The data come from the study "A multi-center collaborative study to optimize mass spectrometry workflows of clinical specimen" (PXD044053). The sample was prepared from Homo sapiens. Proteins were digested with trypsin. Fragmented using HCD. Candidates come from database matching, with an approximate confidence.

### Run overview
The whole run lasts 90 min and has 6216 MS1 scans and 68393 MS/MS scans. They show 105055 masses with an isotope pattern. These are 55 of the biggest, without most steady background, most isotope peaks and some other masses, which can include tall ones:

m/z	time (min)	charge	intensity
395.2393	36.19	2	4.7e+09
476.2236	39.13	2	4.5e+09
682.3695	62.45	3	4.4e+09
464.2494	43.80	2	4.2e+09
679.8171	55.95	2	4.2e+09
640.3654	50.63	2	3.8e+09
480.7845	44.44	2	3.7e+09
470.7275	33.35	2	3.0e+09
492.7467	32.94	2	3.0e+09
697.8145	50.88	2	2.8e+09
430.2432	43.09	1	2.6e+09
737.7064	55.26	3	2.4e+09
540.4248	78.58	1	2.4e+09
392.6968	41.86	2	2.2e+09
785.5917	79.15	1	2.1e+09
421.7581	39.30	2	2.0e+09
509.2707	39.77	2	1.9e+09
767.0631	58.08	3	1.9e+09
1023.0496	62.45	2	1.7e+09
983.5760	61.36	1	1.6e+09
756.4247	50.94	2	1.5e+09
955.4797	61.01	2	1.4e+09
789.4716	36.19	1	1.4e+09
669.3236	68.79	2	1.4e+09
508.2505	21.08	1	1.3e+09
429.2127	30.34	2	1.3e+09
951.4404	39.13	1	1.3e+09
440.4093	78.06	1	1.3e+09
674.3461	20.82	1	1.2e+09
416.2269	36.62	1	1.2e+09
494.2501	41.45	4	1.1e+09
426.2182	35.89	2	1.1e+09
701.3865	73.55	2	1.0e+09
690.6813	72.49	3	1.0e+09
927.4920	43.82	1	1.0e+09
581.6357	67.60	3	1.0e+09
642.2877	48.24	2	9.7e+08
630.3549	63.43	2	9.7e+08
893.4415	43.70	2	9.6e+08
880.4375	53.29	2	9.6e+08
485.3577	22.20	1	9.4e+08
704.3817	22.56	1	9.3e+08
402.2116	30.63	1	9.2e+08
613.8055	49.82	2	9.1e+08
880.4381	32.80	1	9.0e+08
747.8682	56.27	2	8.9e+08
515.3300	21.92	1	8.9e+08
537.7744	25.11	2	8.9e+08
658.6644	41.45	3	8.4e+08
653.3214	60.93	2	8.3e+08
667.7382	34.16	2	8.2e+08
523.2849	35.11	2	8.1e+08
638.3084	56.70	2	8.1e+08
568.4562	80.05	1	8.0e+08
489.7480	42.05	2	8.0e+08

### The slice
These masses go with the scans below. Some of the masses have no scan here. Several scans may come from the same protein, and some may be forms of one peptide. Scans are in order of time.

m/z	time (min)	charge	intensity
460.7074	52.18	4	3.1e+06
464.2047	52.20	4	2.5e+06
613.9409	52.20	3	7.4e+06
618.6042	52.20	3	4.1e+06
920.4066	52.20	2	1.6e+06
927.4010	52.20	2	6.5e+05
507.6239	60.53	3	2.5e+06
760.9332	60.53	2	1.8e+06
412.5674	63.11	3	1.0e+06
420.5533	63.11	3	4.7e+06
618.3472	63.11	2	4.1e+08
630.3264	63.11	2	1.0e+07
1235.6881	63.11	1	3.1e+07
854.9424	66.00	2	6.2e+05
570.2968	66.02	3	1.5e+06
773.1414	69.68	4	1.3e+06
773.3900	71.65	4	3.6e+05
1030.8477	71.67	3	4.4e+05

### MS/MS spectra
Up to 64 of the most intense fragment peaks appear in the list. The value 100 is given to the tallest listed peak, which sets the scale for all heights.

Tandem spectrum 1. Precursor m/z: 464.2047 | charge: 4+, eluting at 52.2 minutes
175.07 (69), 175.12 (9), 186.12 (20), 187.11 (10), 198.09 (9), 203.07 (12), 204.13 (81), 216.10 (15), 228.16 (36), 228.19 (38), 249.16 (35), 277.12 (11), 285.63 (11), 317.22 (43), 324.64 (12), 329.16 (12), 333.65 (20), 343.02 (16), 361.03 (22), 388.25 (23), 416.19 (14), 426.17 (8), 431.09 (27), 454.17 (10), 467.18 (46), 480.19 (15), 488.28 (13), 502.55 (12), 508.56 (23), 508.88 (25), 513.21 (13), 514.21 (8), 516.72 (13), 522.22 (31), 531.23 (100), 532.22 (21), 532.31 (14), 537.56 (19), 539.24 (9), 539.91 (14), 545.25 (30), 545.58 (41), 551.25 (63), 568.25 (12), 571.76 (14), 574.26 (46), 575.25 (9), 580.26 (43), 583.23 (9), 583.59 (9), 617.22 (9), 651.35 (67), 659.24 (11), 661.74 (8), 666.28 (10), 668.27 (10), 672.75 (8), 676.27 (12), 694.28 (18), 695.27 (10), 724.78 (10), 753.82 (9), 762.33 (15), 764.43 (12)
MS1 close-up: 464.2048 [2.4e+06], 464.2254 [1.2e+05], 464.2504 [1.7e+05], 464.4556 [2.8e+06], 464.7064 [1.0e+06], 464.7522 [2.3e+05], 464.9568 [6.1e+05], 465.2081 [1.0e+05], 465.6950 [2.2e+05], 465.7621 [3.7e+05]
Interpreted peaks: y2 +GK = 204.13 | y3 +L = 317.22 | y4 +A = 388.25 | y6 +GS = 532.31 | y10++ = 531.23 | y15+++ = 551.25 | y16+++ +S = 580.26 | b2 +DS = 203.07 | b4 +GR = 416.19 | b6 +DY = 694.28 | b11++ = 661.74 | y2-H2O = 186.12 | y2-NH3 = 187.11 | y10-H2O++ = 522.22 | y11-H2O++ = 571.76 | b5-H2O = 513.21 | b6-H2O = 676.27 | b13-H2O++ = 724.78 | a2 = 175.07 | a6 = 666.28 | internal SQ-H2O = 198.09 | internal SQ = 216.10 | internal GRD = 329.16
Likeliest peptide: DSGRDYVSQFEGSALGK and a calcium ion in place of two protons (+37.947 Da), position not fixed by the fragments (prob. 0.90)
Source protein: Apolipoprotein A-I (APOA1, P02647)

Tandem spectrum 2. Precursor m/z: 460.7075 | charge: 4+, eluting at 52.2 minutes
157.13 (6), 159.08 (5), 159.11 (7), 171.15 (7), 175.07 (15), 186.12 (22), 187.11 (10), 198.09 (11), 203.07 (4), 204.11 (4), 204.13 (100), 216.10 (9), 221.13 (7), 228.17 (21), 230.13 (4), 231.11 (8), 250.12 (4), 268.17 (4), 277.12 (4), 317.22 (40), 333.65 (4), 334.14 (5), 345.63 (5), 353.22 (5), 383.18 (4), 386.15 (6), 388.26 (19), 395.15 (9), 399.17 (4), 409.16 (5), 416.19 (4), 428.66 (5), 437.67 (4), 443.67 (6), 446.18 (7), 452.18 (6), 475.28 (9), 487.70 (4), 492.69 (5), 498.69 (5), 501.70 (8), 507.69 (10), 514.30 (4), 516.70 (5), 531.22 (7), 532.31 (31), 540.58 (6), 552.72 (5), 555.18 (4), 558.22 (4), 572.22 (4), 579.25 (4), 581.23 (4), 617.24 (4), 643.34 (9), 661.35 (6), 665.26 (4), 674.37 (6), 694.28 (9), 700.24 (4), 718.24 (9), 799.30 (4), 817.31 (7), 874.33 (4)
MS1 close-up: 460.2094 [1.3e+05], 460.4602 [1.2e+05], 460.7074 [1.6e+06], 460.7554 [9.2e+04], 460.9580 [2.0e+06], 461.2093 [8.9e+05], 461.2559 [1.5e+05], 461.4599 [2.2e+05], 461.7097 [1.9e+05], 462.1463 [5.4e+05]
Relative to scan 1, the neutral mass is about 13.99 Da lighter. The peaks in common include that scan's b2, b4, y2, y3, y4 and y6.
Interpreted peaks: y2 +GK = 204.13 | y3 +L = 317.22 | y3++ = 159.11 | y4 +A = 388.26 | y6 +GS = 532.31 | y7 +E = 661.35 | b2 +DS = 203.07 | b4 +GR = 416.19 | b5 +D(+23.96) = 555.18 | b6 +Y = 718.24 | b7 +V = 817.31 | b7++ = 409.16 | b9++ +SQ = 516.70 | y2-H2O = 186.12 | y2-NH3 = 187.11 | y6-H2O = 514.30 | y7-H2O = 643.34 | b4-NH3 = 399.17 | b7-H2O = 799.30 | b8-H2O++ = 443.67 | b9-H2O++ = 507.69 | b10-H2O++ = 581.23 | a2 = 175.07 | internal SA = 159.08 | internal SQ-H2O = 198.09 | internal SQ = 216.10 | internal FE = 277.12 | internal RD(+23.96)YV = 558.22
Likeliest peptide: DSGRDYVSQFEGSALGK with an aluminium ion in place of three protons (+23.958 Da); the site is not settled (prob. 0.90)
Source protein: Apolipoprotein A-I (APOA1, P02647)

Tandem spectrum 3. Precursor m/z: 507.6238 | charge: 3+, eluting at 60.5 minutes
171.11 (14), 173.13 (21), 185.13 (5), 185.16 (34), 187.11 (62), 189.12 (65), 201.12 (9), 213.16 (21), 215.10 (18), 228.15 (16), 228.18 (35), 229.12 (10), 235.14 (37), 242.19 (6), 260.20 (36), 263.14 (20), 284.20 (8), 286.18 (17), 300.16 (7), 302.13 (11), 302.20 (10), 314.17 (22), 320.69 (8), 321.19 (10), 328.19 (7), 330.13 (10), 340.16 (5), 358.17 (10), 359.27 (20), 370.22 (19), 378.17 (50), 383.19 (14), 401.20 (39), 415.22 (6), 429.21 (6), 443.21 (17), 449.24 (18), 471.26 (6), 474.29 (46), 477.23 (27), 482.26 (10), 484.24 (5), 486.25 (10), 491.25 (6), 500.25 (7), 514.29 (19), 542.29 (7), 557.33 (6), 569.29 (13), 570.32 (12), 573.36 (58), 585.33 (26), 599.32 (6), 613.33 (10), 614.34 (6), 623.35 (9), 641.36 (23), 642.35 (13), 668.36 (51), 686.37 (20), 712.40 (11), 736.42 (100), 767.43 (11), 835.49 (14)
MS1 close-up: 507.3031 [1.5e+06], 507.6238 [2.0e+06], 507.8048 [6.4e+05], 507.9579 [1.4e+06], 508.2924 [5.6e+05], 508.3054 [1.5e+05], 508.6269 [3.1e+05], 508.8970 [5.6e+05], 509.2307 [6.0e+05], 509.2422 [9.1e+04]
Interpreted peaks: y2 +LK = 260.20 | y3 +V = 359.27 | y4 +D = 474.29 | y5 +V = 573.36 | y6 +Y = 736.42 | y7 +V = 835.49 | b2 +VK(+58.01) = 286.18 | b3 +D = 401.20 | b4 +L = 514.29 | b5 +A = 585.33 | b6 +T = 686.37 | y2-H2O = 242.19 | b3-H2O = 383.19 | b6-H2O = 668.36 | b7-H2O = 767.43 | a5 = 557.33 | internal DLA = 300.16 | internal VDV = 314.17 | internal DVL = 328.19 | internal YVD = 378.17 | internal K(+58.01)DL = 415.22 | internal VYVD = 477.23
Likeliest peptide: VK(+58.01)DLATVYVDVLK (prob. 0.75)
Source protein: Apolipoprotein A-I (APOA1, P02647), if the peptide is right

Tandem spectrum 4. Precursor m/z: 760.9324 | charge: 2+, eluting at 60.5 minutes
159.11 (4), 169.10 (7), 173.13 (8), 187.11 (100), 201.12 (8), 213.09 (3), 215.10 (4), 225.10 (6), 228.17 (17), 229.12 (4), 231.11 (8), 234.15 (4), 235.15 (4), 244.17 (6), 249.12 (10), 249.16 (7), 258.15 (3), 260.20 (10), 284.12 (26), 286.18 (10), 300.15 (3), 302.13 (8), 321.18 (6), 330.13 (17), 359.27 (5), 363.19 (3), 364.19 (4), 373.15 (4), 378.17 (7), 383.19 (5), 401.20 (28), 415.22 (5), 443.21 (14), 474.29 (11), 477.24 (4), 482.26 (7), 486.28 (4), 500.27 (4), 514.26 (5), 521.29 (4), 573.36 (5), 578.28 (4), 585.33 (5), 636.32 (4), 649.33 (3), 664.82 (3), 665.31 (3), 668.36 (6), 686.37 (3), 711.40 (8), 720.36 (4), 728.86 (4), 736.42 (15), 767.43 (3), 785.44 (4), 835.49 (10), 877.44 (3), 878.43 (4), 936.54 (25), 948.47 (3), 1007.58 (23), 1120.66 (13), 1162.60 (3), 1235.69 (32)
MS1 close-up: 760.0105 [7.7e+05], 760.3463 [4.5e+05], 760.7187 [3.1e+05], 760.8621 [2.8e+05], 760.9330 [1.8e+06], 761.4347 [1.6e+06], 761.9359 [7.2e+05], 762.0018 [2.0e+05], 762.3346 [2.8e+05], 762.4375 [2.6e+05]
Interpreted peaks: y2 +LK = 260.20 | y3 +V = 359.27 | y4 +D = 474.29 | y5 +V = 573.36 | y6 +Y = 736.42 | y7 +V = 835.49 | y8 +T = 936.54 | y9 +A = 1007.58 | y10 +L = 1120.66 | y11 +D = 1235.69 | y12++ +K(+58.01) = 711.40 | b2 +VK(+58.01) = 286.18 | b3 +D = 401.20 | b5 +LA = 585.33 | b6 +T = 686.37 | b7 +V = 785.44 | b10 +YVD = 1162.60 | b3-H2O = 383.19 | b6-H2O = 668.36 | b7-H2O = 767.43 | internal DLA = 300.15 | internal TVY = 364.19 | internal YVD = 378.17 | internal K(+58.01)DL = 415.22 | internal VYVD = 477.24
Likeliest peptide: VK(+58.01)DLATVYVDVLK (prob. 0.75)
Source protein: Apolipoprotein A-I (APOA1, P02647), if the peptide is right

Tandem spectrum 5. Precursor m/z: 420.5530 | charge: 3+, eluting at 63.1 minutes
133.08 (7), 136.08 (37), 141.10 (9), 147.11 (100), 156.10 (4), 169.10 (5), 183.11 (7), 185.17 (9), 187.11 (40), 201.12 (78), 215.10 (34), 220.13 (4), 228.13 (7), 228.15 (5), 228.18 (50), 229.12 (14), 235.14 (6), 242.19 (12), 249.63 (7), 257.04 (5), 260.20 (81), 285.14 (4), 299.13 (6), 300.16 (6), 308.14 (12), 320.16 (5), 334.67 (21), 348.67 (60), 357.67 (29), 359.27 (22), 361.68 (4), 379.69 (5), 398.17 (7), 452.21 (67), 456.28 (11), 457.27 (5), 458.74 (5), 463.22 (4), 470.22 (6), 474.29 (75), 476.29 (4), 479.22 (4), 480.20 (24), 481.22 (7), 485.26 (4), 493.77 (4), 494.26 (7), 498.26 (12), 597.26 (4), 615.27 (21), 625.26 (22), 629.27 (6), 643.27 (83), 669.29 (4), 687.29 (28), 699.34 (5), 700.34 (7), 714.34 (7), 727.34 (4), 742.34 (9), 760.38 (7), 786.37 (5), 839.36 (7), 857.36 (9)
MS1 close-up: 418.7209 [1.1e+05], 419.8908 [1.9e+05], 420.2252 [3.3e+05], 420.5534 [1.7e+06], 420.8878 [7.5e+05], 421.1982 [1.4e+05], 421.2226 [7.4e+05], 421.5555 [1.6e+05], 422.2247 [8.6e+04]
Interpreted peaks: y1 +K = 147.11 | y2 +L = 260.20 | y3 +V = 359.27 | y4 +D(+23.96) = 498.26 | y4++ = 249.63 | y6 +YV = 760.38 | b2 +DL = 229.12 | b3 +A = 300.16 | y2-H2O = 242.19 | y4-NH3 = 481.22 | a2 = 201.12 | imm. Y = 136.08
Likeliest peptide: DLATVYVDVLK plus an aluminium ion in place of three protons (+23.958 Da), site not determined (prob. 0.90)
Source protein: Apolipoprotein A-I (APOA1, P02647)

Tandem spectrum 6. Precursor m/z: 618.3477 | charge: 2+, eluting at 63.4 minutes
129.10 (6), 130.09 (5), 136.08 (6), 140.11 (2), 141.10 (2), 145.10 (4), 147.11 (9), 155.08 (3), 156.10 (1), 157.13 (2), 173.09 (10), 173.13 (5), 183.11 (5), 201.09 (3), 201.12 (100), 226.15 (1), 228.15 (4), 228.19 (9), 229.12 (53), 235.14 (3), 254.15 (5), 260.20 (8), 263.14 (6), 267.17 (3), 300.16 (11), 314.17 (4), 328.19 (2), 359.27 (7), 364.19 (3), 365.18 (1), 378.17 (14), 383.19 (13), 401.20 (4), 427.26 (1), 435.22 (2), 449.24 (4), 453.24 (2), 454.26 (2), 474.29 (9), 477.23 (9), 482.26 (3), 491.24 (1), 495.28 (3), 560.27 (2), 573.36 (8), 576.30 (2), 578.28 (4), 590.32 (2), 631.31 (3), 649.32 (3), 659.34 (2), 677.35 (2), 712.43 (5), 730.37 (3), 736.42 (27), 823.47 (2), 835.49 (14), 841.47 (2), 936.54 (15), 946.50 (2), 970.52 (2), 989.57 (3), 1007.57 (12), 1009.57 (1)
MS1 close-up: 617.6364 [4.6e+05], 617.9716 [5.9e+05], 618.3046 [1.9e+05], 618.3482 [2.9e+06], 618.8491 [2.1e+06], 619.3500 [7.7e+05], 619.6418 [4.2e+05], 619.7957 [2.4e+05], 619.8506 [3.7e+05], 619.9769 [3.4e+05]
Compared with scan 5, this peptide measures about 23.96 Da lighter. Shared peaks include scan 5's b2, b3, y1, y2 and y3. Moved by the same mass: scan 5's y4 to 474.29, y6 to 736.42.
Interpreted peaks: y1 +K = 147.11 | y2 +L = 260.20 | y3 +V = 359.27 | y4 +D = 474.29 | y5 +V = 573.36 | y6 +Y = 736.42 | y7 +V = 835.49 | y8 +T = 936.54 | y9 +A = 1007.57 | b2 +DL = 229.12 | b3 +A = 300.16 | b4 +T = 401.20 | y1-H2O = 129.10 | y1-NH3 = 130.09 | y9-H2O = 989.57 | y9-H2O++ = 495.28 | b4-H2O = 383.19 | b5-H2O = 482.26 | a2 = 201.12 | internal AT-CO = 145.10 | internal AT-H2O = 155.08 | internal AT = 173.09 | internal VY-CO = 235.14 | internal VY = 263.14 | internal VDV = 314.17 | internal DVL = 328.19 | internal TVY = 364.19 | internal YVD = 378.17 | internal VDVL = 427.26 | internal ATVY = 435.22 | internal VYVD = 477.23 | imm. Y = 136.08
Likeliest peptide: DLATVYVDVLK (prob. 0.99)
Source protein: Apolipoprotein A-I (APOA1, P02647)

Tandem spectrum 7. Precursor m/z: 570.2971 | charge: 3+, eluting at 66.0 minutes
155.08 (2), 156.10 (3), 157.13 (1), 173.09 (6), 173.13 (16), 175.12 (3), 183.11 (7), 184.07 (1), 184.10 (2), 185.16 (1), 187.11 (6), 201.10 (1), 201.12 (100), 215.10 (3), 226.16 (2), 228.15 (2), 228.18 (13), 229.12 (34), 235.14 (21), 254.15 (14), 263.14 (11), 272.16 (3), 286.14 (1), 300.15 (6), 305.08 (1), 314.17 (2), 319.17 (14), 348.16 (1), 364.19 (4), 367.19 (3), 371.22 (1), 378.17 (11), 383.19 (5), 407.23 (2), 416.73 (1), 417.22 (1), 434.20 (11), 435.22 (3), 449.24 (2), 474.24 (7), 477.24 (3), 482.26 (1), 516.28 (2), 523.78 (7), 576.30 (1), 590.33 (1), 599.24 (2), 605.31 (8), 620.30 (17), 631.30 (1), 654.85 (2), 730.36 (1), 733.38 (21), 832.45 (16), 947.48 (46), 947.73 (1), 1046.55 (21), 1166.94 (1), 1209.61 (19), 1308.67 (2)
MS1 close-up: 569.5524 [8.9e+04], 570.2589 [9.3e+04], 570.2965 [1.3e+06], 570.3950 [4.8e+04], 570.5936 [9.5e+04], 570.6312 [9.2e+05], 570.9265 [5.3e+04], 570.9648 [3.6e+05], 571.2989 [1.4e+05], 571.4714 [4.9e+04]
Against scan 6, the neutral mass is about 473.19 Da heavier. The peaks in common include that scan's b2 and b3. Moved by the same mass: scan 6's y1 to 620.30 (y5 here), y2 to 733.38 (y6 here), y3 to 832.45 (y7 here), y4 to 947.48 (y8 here), y5 to 1046.55 (y9 here).
Interpreted peaks: y1 +R = 175.12 | y3 +SG = 319.17 | y4 +D = 434.20 | y5 +K(+58.01) = 620.30 | y6 +L = 733.38 | y6++ = 367.19 | y7 +V = 832.45 | y7++ = 416.73 | y8 +D = 947.48 | y8++ = 474.24 | y9 +V = 1046.55 | y9++ = 523.78 | y10 +Y = 1209.61 | y10++ = 605.31 | y11 +V = 1308.67 | y11++ = 654.85 | b2 +DL = 229.12 | b3 +A = 300.15 | b4-H2O = 383.19 | b5-H2O = 482.26 | b13-H2O++ = 730.36 | a2 = 201.12 | a3 = 272.16 | internal AT-H2O = 155.08 | internal AT = 173.09 | internal VD-CO = 187.11 | internal VD = 215.10 | internal VY-CO = 235.14 | internal VY = 263.14 | internal VDV = 314.17 | internal TVY = 364.19 | internal YVD = 378.17 | internal VYVD = 477.24
Likeliest peptide: DLATVYVDVLK(+58.01)DSGR (prob. 0.75)
Source protein: Apolipoprotein A-I (APOA1, P02647), if the peptide is right

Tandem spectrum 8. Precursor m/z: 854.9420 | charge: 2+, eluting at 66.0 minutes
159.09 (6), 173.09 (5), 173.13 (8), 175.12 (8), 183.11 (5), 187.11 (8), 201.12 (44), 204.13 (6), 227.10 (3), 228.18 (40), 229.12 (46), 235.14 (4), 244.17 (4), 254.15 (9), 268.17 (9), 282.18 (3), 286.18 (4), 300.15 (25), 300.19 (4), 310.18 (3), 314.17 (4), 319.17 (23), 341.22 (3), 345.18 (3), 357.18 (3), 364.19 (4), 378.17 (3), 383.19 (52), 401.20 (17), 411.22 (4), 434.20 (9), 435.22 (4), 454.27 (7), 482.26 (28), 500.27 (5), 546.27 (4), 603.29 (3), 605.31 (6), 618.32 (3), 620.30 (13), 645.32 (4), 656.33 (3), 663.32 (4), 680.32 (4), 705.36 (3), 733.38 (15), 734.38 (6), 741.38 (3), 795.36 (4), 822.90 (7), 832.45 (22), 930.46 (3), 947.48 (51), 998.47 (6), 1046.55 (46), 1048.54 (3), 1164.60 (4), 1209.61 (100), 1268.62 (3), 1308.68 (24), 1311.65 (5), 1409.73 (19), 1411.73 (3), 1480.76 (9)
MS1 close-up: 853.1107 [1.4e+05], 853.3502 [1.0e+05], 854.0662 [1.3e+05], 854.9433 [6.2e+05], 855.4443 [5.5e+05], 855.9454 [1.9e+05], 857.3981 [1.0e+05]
Against scan 6, the neutral mass is about 473.19 Da heavier. The peaks in common include that scan's b2, b3 and b4. Shifted by that mass: that scan's y1 to 620.30 (y5 here), y2 to 733.38 (y6 here), y3 to 832.45 (y7 here), y4 to 947.48 (y8 here), y5 to 1046.55 (y9 here).
Interpreted peaks: y1 +R = 175.12 | y3 +SG = 319.17 | y4 +D = 434.20 | y5 +K(+58.01) = 620.30 | y6 +L = 733.38 | y7 +V = 832.45 | y8 +D = 947.48 | y9 +V = 1046.55 | y10 +Y = 1209.61 | y10++ = 605.31 | y11 +V = 1308.68 | y12 +T = 1409.73 | y12++ = 705.36 | y13 +A = 1480.76 | b2 +DL = 229.12 | b3 +A = 300.15 | b4 +T = 401.20 | b5 +V = 500.27 | y8-NH3 = 930.46 | b4-H2O = 383.19 | b5-H2O = 482.26 | b6-H2O = 645.32 | a2 = 201.12 | internal AT = 173.09 | internal LAT-H2O = 268.17 | internal LAT = 286.18 | internal LK(+58.01) = 300.19 | internal VDV = 314.17 | internal TVY = 364.19 | internal YVD = 378.17 | internal ATVY = 435.22
Likeliest peptide: DLATVYVDVLK(+58.01)DSGR (prob. 0.75)
Source protein: Apolipoprotein A-I (APOA1, P02647), if the peptide is right

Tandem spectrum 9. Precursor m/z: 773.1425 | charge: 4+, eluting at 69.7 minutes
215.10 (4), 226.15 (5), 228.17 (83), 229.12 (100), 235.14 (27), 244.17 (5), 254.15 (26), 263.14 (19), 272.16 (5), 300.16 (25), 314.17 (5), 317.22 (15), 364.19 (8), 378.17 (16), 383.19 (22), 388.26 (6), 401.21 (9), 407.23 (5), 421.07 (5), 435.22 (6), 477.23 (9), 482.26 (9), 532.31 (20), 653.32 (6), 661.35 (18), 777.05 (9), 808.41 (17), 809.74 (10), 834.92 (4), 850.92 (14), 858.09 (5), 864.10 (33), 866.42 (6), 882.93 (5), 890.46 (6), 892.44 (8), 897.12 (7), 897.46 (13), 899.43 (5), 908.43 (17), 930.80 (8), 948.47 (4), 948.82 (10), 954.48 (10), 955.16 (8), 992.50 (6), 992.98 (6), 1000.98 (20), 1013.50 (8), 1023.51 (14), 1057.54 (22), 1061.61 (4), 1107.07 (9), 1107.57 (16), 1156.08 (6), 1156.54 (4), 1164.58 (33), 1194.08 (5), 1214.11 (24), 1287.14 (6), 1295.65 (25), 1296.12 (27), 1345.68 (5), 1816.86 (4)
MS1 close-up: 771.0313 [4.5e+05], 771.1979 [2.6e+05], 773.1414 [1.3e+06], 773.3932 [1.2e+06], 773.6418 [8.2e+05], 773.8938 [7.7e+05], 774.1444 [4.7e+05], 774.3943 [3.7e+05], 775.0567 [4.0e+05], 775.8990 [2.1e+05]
Against scan 6, the neutral mass is about 1853.86 Da heavier. Shared peaks include scan 6's b2, b3 and b4.
Interpreted peaks: y3 +LGK = 317.22 | y4 +A = 388.26 | y6 +GS = 532.31 | y7 +E = 661.35 | y8 +F = 808.41 | y10 +SQ = 1023.51 | y16++ = 850.92 | y17++ +D = 908.43 | y18++ +K(+57.02) = 1000.98 | y19++ +L = 1057.54 | y20++ +V = 1107.07 | y21++ +D = 1164.58 | y22++ +V = 1214.11 | y22+++ = 809.74 | y23++ +Y = 1295.65 | y23+++ = 864.10 | y24+++ +V = 897.12 | y25+++ +T = 930.80 | y26+++ +A = 954.48 | b2 +DL = 229.12 | b3 +A = 300.16 | b4 +T = 401.21 | y17-H2O++ = 899.43 | y21-NH3++ = 1156.08 | y23-NH3++ = 1287.14 | b4-H2O = 383.19 | b5-H2O = 482.26 | a3 = 272.16 | internal VD = 215.10 | internal VY-CO = 235.14 | internal VY = 263.14 | internal VDV = 314.17 | internal TVY = 364.19 | internal YVD = 378.17 | internal ATVY = 435.22 | internal VYVD = 477.23 | y24+++ isotope = 897.46 | y20++ isotope = 1107.57
Likeliest peptide: DLATVYVDVLK(+57.02)DSGRDYVSQFEGSALGK (prob. 0.75)
Source protein: Apolipoprotein A-I (APOA1, P02647), if the peptide is right

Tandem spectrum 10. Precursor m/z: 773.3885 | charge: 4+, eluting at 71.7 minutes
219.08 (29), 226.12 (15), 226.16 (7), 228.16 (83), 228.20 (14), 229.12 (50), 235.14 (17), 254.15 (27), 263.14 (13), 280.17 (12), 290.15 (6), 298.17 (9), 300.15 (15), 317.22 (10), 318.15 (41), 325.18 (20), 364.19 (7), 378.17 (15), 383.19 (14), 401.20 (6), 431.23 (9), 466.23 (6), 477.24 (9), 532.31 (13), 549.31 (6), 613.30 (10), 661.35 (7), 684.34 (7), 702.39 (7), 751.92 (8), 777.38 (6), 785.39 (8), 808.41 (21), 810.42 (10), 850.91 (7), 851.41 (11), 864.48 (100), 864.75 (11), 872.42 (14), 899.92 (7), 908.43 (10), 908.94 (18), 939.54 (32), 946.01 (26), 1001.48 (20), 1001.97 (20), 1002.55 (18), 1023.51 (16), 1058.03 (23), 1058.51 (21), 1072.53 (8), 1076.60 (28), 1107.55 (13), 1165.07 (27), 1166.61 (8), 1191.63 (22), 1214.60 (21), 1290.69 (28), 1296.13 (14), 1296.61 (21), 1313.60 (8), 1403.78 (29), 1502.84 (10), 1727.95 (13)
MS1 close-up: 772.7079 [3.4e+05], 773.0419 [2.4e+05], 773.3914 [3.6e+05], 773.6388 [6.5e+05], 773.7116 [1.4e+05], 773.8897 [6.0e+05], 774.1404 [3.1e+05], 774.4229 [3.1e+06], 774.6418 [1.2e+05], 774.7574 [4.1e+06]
Compared with scan 6, this peptide measures about 1854.84 Da heavier. Recurring here: scan 6's b2, b3 and b4.
Interpreted peaks: y3 +LGK = 317.22 | y6 +GSA = 532.31 | y7 +E = 661.35 | y8 +F = 808.41 | y10 +SQ = 1023.51 | y16++ = 850.91 | y17++ +D = 908.43 | y18++ +K(+58.01) = 1001.48 | y19++ +L = 1058.03 | y20++ +V = 1107.55 | y21++ +D = 1165.07 | y22++ +V = 1214.60 | y23++ +Y = 1296.13 | b2 +DL = 229.12 | b3 +A = 300.15 | b4 +T = 401.20 | y17-NH3++ = 899.92 | b4-H2O = 383.19 | internal TVY = 364.19 | internal YVD = 378.17 | internal VYVD = 477.24 | y16++ isotope = 851.41 | y17++ isotope = 908.94
Likeliest peptide: DLATVYVDVLK(+58.01)DSGRDYVSQFEGSALGK (prob. 0.75)
Source protein: Apolipoprotein A-I (APOA1, P02647), if the peptide is right

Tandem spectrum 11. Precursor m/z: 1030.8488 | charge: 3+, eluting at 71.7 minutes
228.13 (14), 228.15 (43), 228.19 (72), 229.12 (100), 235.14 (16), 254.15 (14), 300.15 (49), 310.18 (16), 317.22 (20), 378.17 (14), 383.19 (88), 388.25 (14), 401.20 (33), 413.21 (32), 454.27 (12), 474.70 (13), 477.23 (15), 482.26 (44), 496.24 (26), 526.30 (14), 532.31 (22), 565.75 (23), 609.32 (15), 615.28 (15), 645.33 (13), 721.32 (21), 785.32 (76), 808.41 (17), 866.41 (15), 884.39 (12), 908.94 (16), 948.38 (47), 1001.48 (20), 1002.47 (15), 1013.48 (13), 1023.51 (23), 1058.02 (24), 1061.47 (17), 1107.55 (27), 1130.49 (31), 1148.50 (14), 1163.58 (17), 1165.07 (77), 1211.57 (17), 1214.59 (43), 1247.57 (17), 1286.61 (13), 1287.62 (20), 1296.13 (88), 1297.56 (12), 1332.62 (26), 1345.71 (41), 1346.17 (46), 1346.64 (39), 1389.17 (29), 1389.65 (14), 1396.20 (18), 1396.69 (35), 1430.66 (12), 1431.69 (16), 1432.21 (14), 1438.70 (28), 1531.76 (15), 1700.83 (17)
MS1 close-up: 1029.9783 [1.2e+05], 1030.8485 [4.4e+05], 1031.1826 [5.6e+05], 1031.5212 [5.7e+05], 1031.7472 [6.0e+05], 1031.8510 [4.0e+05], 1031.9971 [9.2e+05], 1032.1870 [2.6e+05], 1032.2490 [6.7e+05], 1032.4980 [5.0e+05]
Compared with scan 6, the neutral mass is about 1854.84 Da heavier. Shared peaks include scan 6's b2, b3 and b4.
Interpreted peaks: y3 +LGK = 317.22 | y4 +A = 388.25 | y6 +GS = 532.31 | y8 +FE = 808.41 | y10 +SQ = 1023.51 | y16 = 1700.83 | y18++ +K(+58.01)D = 1001.48 | y19++ +L = 1058.02 | y20++ +V = 1107.55 | y21++ +D = 1165.07 | y22++ +V = 1214.59 | y23++ +Y = 1296.13 | y25++ +TV = 1396.20 | y26++ +A = 1431.69 | b2 +DL = 229.12 | b3 +A = 300.15 | b4 +T = 401.20 | y23-NH3++ = 1287.62 | b4-H2O = 383.19 | b5-H2O = 482.26 | b6-H2O = 645.33 | internal YVD = 378.17 | internal VYVD = 477.23 | y25++ isotope = 1396.69
Likeliest peptide: DLATVYVDVLK(+58.01)DSGRDYVSQFEGSALGK (prob. 0.70)
Source protein: Apolipoprotein A-I (APOA1, P02647), if the peptide is right

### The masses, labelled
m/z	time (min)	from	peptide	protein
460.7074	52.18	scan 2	DSGRDYVSQFEGSALGK with an aluminium ion in place of three protons (+23.958 Da); the site is not settled	APOA1
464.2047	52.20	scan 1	DSGRDYVSQFEGSALGK with a calcium ion in place of two protons (+37.947 Da) (unlocalised)	APOA1
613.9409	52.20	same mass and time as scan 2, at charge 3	DSGRDYVSQFEGSALGK with an aluminium ion in place of three protons (+23.958 Da) (unlocalised)	APOA1
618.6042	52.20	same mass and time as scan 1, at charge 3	DSGRDYVSQFEGSALGK, carrying a calcium ion in place of two protons (+37.947 Da) at an undetermined site	APOA1
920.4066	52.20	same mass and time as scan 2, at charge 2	DSGRDYVSQFEGSALGK plus an aluminium ion in place of three protons (+23.958 Da), site not determined	APOA1
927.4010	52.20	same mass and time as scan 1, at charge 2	DSGRDYVSQFEGSALGK plus a calcium ion in place of two protons (+37.947 Da), site not determined	APOA1
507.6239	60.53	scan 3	VK(+58.01)DLATVYVDVLK (uncertain)	APOA1, if the peptide is right
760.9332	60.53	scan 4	VK(+58.01)DLATVYVDVLK (uncertain)	APOA1, if the peptide is right
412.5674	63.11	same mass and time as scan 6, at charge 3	DLATVYVDVLK	APOA1
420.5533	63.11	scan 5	DLATVYVDVLK, carrying an aluminium ion in place of three protons (+23.958 Da) at an undetermined site	APOA1
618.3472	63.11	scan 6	DLATVYVDVLK	APOA1
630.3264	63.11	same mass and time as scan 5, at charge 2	DLATVYVDVLK and an aluminium ion in place of three protons (+23.958 Da), position not fixed by the fragments	APOA1
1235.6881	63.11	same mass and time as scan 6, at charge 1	DLATVYVDVLK	APOA1
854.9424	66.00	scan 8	DLATVYVDVLK(+58.01)DSGR (uncertain)	APOA1, if the peptide is right
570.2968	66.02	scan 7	DLATVYVDVLK(+58.01)DSGR (uncertain)	APOA1, if the peptide is right
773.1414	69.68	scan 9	DLATVYVDVLK(+57.02)DSGRDYVSQFEGSALGK (uncertain)	APOA1, if the peptide is right
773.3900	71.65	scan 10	DLATVYVDVLK(+58.01)DSGRDYVSQFEGSALGK (uncertain)	APOA1, if the peptide is right
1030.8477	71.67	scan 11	DLATVYVDVLK(+58.01)DSGRDYVSQFEGSALGK (uncertain)	APOA1, if the peptide is right

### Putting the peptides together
- Scans 1, 2, 5 and 6: 2 peptides of Apolipoprotein A-I (APOA1, P02647). These scans cover residues 37-64 of its 267 residues. Scans 3, 4, 7, 8, 9, 10 and 11 may belong here too.